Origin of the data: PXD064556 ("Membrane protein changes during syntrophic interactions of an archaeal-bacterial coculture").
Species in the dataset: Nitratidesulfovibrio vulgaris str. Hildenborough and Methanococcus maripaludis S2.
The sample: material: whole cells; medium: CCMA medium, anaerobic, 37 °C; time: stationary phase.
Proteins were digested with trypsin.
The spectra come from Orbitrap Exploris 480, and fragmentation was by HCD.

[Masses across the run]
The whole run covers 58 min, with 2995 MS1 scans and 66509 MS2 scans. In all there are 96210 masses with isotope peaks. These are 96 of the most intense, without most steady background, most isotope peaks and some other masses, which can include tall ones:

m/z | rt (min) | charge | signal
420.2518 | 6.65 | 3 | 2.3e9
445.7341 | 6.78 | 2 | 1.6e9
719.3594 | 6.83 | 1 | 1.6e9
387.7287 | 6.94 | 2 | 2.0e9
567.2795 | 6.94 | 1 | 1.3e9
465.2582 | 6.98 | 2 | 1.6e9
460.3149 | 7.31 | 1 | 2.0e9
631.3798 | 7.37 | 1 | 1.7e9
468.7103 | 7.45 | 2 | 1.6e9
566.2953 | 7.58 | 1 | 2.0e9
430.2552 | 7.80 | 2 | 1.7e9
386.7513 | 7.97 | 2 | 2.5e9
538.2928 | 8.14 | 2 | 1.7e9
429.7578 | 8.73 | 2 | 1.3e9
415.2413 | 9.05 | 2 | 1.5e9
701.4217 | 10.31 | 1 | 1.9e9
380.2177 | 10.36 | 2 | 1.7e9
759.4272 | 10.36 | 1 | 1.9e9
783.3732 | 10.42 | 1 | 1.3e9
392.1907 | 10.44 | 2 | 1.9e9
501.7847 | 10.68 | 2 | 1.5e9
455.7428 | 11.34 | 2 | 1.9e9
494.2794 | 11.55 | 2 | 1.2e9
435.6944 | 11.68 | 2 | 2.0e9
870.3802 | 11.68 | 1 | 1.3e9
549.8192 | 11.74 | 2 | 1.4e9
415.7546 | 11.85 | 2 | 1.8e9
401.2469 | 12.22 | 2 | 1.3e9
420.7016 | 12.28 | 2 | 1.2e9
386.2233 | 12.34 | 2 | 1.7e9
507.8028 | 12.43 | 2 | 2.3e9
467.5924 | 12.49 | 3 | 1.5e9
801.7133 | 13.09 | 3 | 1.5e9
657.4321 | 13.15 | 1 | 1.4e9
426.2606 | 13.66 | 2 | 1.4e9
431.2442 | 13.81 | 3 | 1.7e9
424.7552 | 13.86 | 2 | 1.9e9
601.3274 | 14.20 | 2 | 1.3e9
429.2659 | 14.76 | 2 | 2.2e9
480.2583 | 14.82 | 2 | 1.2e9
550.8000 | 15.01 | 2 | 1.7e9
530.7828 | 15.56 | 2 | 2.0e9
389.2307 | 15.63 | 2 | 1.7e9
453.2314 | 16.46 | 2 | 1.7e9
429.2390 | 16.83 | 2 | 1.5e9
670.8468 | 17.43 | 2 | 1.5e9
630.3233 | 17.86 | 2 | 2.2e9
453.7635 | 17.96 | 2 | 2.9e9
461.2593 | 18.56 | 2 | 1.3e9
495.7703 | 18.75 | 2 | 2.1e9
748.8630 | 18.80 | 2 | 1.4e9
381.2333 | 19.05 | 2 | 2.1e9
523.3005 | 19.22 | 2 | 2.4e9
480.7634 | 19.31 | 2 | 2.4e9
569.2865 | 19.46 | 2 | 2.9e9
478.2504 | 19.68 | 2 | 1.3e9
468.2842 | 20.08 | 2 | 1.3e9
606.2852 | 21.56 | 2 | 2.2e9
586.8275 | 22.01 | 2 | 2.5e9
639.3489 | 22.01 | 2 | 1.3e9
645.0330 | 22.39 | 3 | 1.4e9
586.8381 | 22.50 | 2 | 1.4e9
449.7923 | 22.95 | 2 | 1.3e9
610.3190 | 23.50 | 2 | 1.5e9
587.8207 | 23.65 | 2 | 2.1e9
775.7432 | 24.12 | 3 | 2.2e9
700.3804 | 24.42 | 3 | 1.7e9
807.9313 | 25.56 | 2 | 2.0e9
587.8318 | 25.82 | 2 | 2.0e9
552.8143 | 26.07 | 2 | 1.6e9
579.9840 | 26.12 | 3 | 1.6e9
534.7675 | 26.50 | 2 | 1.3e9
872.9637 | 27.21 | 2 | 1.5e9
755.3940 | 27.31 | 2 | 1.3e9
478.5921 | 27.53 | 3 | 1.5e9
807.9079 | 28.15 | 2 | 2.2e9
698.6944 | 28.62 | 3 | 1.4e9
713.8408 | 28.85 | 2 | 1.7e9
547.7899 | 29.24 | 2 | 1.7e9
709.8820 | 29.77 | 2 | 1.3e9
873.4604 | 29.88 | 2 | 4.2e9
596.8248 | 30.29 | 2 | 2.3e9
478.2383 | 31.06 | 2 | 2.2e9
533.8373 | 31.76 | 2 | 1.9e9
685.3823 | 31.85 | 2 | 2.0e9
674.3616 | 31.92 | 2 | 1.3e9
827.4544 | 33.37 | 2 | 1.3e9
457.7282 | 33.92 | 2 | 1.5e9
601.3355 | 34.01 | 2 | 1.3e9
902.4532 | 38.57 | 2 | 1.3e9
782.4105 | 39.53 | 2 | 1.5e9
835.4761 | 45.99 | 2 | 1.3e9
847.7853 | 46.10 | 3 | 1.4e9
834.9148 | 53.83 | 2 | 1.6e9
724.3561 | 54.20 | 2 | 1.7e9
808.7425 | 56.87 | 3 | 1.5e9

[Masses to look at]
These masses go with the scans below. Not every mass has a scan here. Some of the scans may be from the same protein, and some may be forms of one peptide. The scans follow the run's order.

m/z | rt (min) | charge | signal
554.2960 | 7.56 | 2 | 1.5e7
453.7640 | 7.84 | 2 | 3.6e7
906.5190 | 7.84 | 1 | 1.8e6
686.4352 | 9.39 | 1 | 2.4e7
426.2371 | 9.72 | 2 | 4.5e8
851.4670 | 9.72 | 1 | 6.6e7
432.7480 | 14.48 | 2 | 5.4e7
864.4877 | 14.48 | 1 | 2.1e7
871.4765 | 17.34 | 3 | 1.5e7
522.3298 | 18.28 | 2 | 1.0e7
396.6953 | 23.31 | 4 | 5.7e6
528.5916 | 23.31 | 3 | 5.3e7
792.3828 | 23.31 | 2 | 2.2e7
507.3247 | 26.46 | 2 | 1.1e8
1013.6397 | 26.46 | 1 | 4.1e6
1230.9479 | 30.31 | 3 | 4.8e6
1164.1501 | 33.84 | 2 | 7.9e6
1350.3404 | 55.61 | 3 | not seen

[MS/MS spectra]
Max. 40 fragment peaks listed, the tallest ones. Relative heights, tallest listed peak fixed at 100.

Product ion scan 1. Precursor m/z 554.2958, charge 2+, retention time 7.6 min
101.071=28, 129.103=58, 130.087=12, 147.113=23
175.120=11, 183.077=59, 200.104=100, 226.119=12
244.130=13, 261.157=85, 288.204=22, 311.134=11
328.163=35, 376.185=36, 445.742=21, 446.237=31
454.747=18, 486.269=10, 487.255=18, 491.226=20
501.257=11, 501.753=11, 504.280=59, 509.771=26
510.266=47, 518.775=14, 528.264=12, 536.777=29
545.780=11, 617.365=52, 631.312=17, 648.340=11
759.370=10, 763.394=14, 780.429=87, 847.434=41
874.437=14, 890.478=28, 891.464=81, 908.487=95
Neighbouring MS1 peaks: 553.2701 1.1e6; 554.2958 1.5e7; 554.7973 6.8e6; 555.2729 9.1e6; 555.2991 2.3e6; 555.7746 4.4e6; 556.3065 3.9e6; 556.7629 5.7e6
Fragment matches: 147.113 y1 | 261.157 y2 | 376.185 y3 | 504.280 y4 | 617.365 y5 | 780.429 y6 | 908.487 y7 | 454.747 y7²⁺ | 518.775 y8²⁺ | 200.104 b2 | 328.163 b3 | 491.226 b4 | 847.434 b7 | 129.103 y1-H2O | 130.087 y1-NH3 | 244.130 y2-NH3 | 486.269 y4-H2O | 487.255 y4-NH3 | 890.478 y7-H2O | 891.464 y7-NH3 | 445.742 y7-H2O²⁺ | 446.237 y7-NH3²⁺ | 509.771 y8-H2O²⁺ | 510.266 y8-NH3²⁺ | 183.077 b2-NH3 | 311.134 b3-NH3 | 545.780 parent-NH3²⁺ | 101.071 Imm-Q
Putative IDs:
* AQQYIKDNK [99%]

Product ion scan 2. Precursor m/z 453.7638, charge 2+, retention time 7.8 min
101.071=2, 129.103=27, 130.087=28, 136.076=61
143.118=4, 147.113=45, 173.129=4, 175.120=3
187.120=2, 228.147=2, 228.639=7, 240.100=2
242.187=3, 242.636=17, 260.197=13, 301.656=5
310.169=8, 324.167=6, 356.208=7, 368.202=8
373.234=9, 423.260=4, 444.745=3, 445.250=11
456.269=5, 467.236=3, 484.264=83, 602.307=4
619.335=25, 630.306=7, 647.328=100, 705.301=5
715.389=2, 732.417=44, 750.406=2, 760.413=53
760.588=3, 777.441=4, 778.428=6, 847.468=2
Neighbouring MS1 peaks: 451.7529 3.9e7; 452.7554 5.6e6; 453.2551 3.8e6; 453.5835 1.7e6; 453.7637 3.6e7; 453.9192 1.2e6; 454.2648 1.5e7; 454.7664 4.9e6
Fragment matches: 147.113 y1 | 260.197 y2 | 423.260 y3 | 228.147 b2 | 356.208 b3 | 484.264 b4 | 242.636 b4²⁺ | 647.328 b5 | 324.167 b5²⁺ | 760.413 b6 | 129.103 y1-H2O | 130.087 y1-NH3 | 242.187 y2-H2O | 467.236 b4-NH3 | 630.306 b5-NH3 | 456.269 a4 | 619.335 a5 | 732.417 a6 | 445.250 parent-NH3²⁺ | 101.071 Imm-Q | 136.076 Imm-Y
Putative IDs:
* RAQQYIK [99%]

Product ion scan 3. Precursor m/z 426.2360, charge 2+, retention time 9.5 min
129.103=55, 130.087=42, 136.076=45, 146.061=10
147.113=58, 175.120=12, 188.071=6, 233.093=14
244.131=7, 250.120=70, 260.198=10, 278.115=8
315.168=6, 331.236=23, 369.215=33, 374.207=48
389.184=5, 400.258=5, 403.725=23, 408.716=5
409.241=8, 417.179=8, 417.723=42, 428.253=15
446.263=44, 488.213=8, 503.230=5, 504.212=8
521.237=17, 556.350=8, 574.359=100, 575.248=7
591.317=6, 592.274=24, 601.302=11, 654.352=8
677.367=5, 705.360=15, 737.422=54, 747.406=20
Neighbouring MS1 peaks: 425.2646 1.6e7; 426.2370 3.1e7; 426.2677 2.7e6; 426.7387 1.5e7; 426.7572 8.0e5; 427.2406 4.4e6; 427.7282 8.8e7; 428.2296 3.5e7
Fragment matches: 147.113 y1 | 260.198 y2 | 331.236 y3 | 446.263 y4 | 574.359 y5 | 737.422 y6 | 369.215 y6²⁺ | 278.115 b2 | 521.237 b4 | 592.274 b5 | 705.360 b6 | 129.103 y1-H2O | 130.087 y1-NH3 | 428.253 y4-H2O | 556.350 y5-H2O | 389.184 b3-NH3 | 503.230 b4-H2O | 504.212 b4-NH3 | 575.248 b5-NH3 | 250.120 a2 | 677.367 a6 | 417.723 parent-NH3²⁺ | 244.131 int. KD | 315.168 int. KDA | 136.076 Imm-Y
Putative IDs:
* NYKDALK [99%]

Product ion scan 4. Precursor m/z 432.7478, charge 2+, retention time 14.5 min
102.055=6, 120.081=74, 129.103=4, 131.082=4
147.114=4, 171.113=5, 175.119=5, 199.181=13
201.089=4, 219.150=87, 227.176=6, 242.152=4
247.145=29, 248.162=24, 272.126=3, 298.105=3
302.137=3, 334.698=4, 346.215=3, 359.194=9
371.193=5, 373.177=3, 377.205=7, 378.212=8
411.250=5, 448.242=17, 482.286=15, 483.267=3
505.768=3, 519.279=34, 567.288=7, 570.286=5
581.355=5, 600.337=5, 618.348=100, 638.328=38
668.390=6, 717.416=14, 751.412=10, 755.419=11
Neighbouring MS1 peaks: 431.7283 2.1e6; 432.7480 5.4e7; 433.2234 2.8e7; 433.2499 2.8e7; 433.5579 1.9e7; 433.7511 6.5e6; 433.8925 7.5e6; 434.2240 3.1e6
Fragment matches: 147.114 y1 | 248.162 y2 | 377.205 y3 | 448.242 y4 | 519.279 y5 | 618.348 y6 | 717.416 y7 | 247.145 b2 | 346.215 b3 | 129.103 y1-H2O | 359.194 y3-H2O | 600.337 y6-H2O | 219.150 a2 | 171.113 int. VA | 201.089 int. AE | 242.152 int. VAA | 272.126 int. AAE | 302.137 int. AET | 371.193 int. VAAE | 102.055 Imm-E | 120.081 Imm-F
Putative IDs:
* FVVAAETK [99%]
Likely co-fragmented peptide: EGENISSVAHVR [z=3] - 175.119 y1 | 411.250 y3 | 482.286 y4 | 581.355 y5 | 668.390 y6 | 755.419 y7

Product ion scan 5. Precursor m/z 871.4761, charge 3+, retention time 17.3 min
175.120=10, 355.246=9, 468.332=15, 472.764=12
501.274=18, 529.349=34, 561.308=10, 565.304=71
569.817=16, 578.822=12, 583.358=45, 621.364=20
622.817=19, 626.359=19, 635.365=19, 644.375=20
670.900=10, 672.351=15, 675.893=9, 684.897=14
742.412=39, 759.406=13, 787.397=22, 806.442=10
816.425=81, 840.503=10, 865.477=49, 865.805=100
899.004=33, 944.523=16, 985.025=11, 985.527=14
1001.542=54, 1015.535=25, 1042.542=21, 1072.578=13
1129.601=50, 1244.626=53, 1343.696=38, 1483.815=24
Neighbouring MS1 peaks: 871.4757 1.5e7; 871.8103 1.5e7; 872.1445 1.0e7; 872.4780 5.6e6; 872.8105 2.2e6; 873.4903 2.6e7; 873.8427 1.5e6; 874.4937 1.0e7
Fragment matches: 621.364 y6 | 578.822 y11²⁺ | 635.365 y12²⁺ | 1483.815 y14 | 742.412 y14²⁺ | 1042.542 y19²⁺ | 1129.601 b10 | 565.304 b10²⁺ | 1343.696 b12 | 672.351 b12²⁺ | 569.817 y11-H2O²⁺ | 626.359 y12-H2O²⁺ | 865.477 parent-H2O³⁺ | 865.805 parent-NH3³⁺
Putative IDs:
* VNPAFFRPAEVDILIGDHTKASSK [60%]

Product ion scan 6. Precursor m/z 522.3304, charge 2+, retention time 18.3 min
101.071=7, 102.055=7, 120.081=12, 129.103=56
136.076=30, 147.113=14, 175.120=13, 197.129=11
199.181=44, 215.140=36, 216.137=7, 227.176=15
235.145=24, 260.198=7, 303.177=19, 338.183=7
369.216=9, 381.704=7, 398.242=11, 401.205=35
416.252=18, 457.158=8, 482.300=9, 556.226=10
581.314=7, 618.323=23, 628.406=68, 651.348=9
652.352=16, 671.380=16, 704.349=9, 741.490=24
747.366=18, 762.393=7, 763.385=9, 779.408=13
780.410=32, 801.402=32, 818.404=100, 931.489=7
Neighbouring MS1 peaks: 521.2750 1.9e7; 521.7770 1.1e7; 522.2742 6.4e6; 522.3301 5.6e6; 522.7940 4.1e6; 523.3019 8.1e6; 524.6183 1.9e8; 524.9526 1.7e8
Fragment matches: 147.113 y1 | 260.198 y2 | 628.406 y6 | 741.490 y7 | 416.252 b4 | 671.380 b7 | 129.103 y1-H2O | 398.242 b4-H2O
Putative IDs:
* SSKLPSALLK [99%]
Likely co-fragmented peptide: LIAESIDGAR [z=2] - 175.120 y1 | 227.176 b2 | 303.177 y3 | 618.323 y6 | 747.366 y7 | 818.404 y8 | 931.489 y9

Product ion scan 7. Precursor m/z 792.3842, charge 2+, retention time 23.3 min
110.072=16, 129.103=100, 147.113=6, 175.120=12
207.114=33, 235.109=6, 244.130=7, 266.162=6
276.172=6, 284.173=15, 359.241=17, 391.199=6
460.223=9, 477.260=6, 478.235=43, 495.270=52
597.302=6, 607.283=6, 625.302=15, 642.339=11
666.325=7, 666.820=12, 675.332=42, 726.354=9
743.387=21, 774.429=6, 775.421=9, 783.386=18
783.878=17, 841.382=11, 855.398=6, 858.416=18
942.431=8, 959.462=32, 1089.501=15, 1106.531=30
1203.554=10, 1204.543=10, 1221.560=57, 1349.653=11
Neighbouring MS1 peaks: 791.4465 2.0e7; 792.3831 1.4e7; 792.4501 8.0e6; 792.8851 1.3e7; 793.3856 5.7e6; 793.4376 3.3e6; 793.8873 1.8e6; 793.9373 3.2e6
Fragment matches: 147.113 y1 | 284.173 y2 | 495.270 y4 | 642.339 y5 | 743.387 y6 | 858.416 y7 | 959.462 y8 | 1106.531 y9 | 1221.560 y10 | 1349.653 y11 | 675.332 y11²⁺ | 235.109 b2 | 478.235 b4 | 625.302 b5 | 726.354 b6 | 841.382 b7 | 942.431 b8 | 1089.501 b9 | 129.103 y1-H2O | 266.162 y2-H2O | 477.260 y4-H2O | 1203.554 y10-H2O | 1204.543 y10-NH3 | 666.325 y11-H2O²⁺ | 666.820 y11-NH3²⁺ | 460.223 b4-H2O | 207.114 a2 | 597.302 a5 | 244.130 int. KD | 276.172 int. FK | 391.199 int. FKD | 110.072 Imm-H
Putative IDs:
* SFKDFTDTFPNHK [99%]

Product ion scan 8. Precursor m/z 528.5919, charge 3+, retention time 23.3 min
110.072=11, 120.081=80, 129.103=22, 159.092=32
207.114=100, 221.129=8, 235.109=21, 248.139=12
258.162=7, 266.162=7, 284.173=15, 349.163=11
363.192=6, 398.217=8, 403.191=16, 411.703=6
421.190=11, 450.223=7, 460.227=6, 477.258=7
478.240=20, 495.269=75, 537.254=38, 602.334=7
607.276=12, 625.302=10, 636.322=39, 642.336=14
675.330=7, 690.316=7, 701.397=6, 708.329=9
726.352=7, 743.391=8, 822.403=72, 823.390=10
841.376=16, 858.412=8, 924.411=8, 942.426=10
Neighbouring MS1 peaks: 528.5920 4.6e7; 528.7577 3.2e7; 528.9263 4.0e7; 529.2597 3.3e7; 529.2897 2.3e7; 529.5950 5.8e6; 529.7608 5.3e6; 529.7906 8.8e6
Same neutral mass as scan 7, at another charge and at about the same time. The peaks in common include that scan's b7, b8, y2, y4, y5, y6, y7 and y11²⁺.
Fragment matches: 284.173 y2 | 398.217 y3 | 495.269 y4 | 248.139 y4²⁺ | 642.336 y5 | 743.391 y6 | 858.412 y7 | 675.330 y11²⁺ | 235.109 b2 | 625.302 b5 | 726.352 b6 | 841.376 b7 | 421.190 b7²⁺ | 942.426 b8 | 129.103 y1-H2O | 266.162 y2-H2O | 477.258 y4-H2O | 478.240 y4-NH3 | 363.192 y6-H2O²⁺ | 924.411 b8-H2O | 207.114 a2 | 349.163 int. PNH | 110.072 Imm-H | 120.081 Imm-F
Putative IDs:
* SFKDFTDTFPNHK [99%]
Likely co-fragmented peptide: SFWVSSSEK [z=2] - 450.223 y4 | 537.254 y5 | 636.322 y6 | 822.403 y7

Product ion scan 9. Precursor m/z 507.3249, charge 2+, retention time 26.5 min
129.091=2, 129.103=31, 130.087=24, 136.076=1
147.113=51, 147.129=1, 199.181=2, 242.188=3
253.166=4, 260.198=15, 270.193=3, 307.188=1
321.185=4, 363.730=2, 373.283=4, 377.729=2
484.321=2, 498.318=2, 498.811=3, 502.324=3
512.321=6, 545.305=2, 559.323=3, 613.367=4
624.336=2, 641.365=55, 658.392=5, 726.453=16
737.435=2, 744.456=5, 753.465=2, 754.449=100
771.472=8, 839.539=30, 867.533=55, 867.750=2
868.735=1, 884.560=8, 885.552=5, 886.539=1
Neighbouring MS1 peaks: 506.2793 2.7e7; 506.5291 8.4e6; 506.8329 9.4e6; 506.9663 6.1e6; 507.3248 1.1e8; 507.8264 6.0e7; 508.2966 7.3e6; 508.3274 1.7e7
Fragment matches: 147.113 y1 | 260.198 y2 | 373.283 y3 | 502.324 y4 | 744.456 y6 | 270.193 b2 | 512.321 b4 | 641.365 b5 | 321.185 b5²⁺ | 754.449 b6 | 377.729 b6²⁺ | 867.533 b7 | 129.103 y1-H2O | 130.087 y1-NH3 | 253.166 b2-NH3 | 624.336 b5-NH3 | 613.367 a5 | 726.453 a6 | 839.539 a7 | 498.318 parent-H2O²⁺ | 498.811 parent-NH3²⁺
Putative IDs:
* IRLEELIK [90%]
Likely co-fragmented peptide: KLLLEALGR [z=2] - 242.188 b2 | 545.305 y5 | 658.392 y6 | 771.472 y7 | 884.560 y8

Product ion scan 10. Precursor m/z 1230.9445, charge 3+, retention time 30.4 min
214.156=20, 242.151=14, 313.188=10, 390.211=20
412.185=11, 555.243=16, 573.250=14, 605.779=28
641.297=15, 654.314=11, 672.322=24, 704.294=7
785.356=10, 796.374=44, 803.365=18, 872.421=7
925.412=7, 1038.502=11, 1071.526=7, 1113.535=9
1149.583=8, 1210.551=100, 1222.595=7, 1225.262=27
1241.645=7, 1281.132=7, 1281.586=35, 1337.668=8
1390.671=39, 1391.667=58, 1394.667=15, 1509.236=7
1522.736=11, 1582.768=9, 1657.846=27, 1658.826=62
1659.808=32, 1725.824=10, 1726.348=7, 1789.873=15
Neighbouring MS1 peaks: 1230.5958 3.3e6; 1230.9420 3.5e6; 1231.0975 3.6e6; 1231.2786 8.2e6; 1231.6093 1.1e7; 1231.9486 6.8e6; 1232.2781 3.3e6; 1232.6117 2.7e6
Fragment matches: 390.211 y4 | 796.374 y8 | 925.412 y9 | 1210.551 y12 | 605.779 y12²⁺ | 1281.586 y13 | 641.297 y13²⁺ | 1394.667 y14 | 1522.736 y16 | 1038.502 y22²⁺ | 242.151 b2 | 313.188 b3 | 872.421 b8-NH3 | 214.156 a2 | 1225.262 parent-NH3³⁺ | 412.185 int. PQAD
Putative IDs:
* QIASQFDVELKLDQPQADAAGALAPSTEPGHDGASR [90%]
Likely co-fragmented peptide: AGEDTVVMPAVPASAEGTGFTEAPR [z=2] - 573.250 b6 | 672.322 b7 | 803.365 b8 | 1390.671 y14

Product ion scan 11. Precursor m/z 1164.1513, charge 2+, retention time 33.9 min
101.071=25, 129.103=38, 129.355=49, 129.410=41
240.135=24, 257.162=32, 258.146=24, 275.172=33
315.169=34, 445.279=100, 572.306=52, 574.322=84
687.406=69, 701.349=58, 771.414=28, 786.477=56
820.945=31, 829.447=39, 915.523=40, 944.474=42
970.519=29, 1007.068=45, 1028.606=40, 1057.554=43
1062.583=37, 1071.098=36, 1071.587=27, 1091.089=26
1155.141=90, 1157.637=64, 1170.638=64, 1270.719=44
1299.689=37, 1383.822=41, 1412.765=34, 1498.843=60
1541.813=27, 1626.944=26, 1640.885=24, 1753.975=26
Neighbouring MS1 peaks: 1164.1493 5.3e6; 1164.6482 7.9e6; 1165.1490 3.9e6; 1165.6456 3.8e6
Fragment matches: 275.172 y2 | 445.279 y4 | 574.322 y5 | 687.406 y6 | 786.477 y7 | 915.523 y8 | 1028.606 y9 | 1157.637 y10 | 1270.719 y11 | 1383.822 y12 | 1498.843 y13 | 1626.944 y14 | 1007.068 y17²⁺ | 1071.098 y18²⁺ | 315.169 b3 | 572.306 b5 | 701.349 b6 | 829.447 b7 | 944.474 b8 | 1057.554 b9 | 1170.638 b10 | 1299.689 b11 | 1412.765 b12 | 1541.813 b13 | 771.414 b13²⁺ | 1640.885 b14 | 820.945 b14²⁺ | 1753.975 b15 | 970.519 b17²⁺ | 1091.089 b19²⁺ | 129.103 y1-H2O | 257.162 y2-H2O | 258.146 y2-NH3 | 1062.583 y18-NH3²⁺ | 1155.141 parent-H2O²⁺ | 101.071 Imm-Q
Putative IDs:
* SVQKEEKDLLELEVIEGLQK [99%]

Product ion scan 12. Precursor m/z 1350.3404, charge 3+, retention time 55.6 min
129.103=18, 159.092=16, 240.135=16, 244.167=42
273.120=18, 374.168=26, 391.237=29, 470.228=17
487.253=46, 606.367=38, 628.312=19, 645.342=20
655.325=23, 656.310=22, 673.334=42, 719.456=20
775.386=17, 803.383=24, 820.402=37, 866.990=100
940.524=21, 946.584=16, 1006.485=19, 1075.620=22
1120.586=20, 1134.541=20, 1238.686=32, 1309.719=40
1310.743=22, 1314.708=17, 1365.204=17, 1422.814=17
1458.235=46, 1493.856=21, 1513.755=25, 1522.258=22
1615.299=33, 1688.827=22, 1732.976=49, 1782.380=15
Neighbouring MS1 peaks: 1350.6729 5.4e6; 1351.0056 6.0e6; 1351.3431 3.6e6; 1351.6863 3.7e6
Fragment matches: 244.167 y2 | 391.237 y3 | 606.367 y5 | 719.456 y6 | 946.584 y8 | 1075.620 y9 | 1238.686 y10 | 1309.719 y11 | 1422.814 y12 | 1493.856 y13 | 1732.976 y16 | 866.990 y16²⁺ | 940.524 y17²⁺ | 1365.204 y24²⁺ | 1458.235 y26²⁺ | 1522.258 y27²⁺ | 1615.299 y28²⁺ | 1688.827 y29²⁺ | 487.253 b5 | 673.334 b6 | 820.402 b7 | 1006.485 b8 | 1134.541 b9 | 129.103 y1-H2O | 1513.755 y27-NH3²⁺ | 470.228 b5-NH3 | 655.325 b6-H2O | 656.310 b6-NH3 | 803.383 b7-NH3 | 645.342 a6 | 240.135 int. PAA | 273.120 int. SNA | 374.168 int. TSNA | 159.092 Imm-W
Putative IDs:
* LTSNAWFWQGETNFQMNNFPAAALAYEQVISKFPK [99%]

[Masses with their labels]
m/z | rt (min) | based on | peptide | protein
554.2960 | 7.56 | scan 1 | AQQYIKDNK | TPR domain protein (Q72AR2)
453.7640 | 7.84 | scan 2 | RAQQYIK | TPR domain protein (Q72AR2)
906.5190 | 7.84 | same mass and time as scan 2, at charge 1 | RAQQYIK | TPR domain protein (Q72AR2)
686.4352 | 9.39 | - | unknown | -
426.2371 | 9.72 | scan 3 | NYKDALK | TPR domain protein (Q72AR2)
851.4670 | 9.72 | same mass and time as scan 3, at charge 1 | NYKDALK | TPR domain protein (Q72AR2)
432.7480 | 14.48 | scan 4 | FVVAAETK | TPR domain protein (Q72AR2)
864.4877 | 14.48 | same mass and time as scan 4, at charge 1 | FVVAAETK | TPR domain protein (Q72AR2)
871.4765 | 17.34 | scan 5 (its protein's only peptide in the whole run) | VNPAFFRPAEVDILIGDHTKASSK (uncertain) | gmd, if the peptide is right (rests on one peptide)
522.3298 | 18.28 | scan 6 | SSKLPSALLK | TPR domain protein (Q72AR2)
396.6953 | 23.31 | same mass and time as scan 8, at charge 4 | SFKDFTDTFPNHK | TPR domain protein (Q72AR2)
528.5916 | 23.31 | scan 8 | SFKDFTDTFPNHK | TPR domain protein (Q72AR2)
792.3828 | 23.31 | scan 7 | SFKDFTDTFPNHK | TPR domain protein (Q72AR2)
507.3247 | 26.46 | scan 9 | IRLEELIK | TPR domain protein (Q72AR2)
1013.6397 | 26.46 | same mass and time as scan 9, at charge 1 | IRLEELIK | TPR domain protein (Q72AR2)
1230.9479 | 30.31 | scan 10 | QIASQFDVELKLDQPQADAAGALAPSTEPGHDGASR | TPR domain protein (Q72AR2)
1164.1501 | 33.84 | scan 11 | SVQKEEKDLLELEVIEGLQK | Conserved hypothetical archaeal protein (Q6LYJ9)
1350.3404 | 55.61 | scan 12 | LTSNAWFWQGETNFQMNNFPAAALAYEQVISKFPK | TPR domain protein (Q72AR2)

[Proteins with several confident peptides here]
- Scans 1, 2, 3, 4, 6, 7, 8, 9, 10 and 12: 9 peptides of TPR domain protein (DVU_1930, Q72AR2, Nitratidesulfovibrio vulgaris). These scans cover residues 109-152, 206-270, 286-293 and 303-312 of its 312 residues.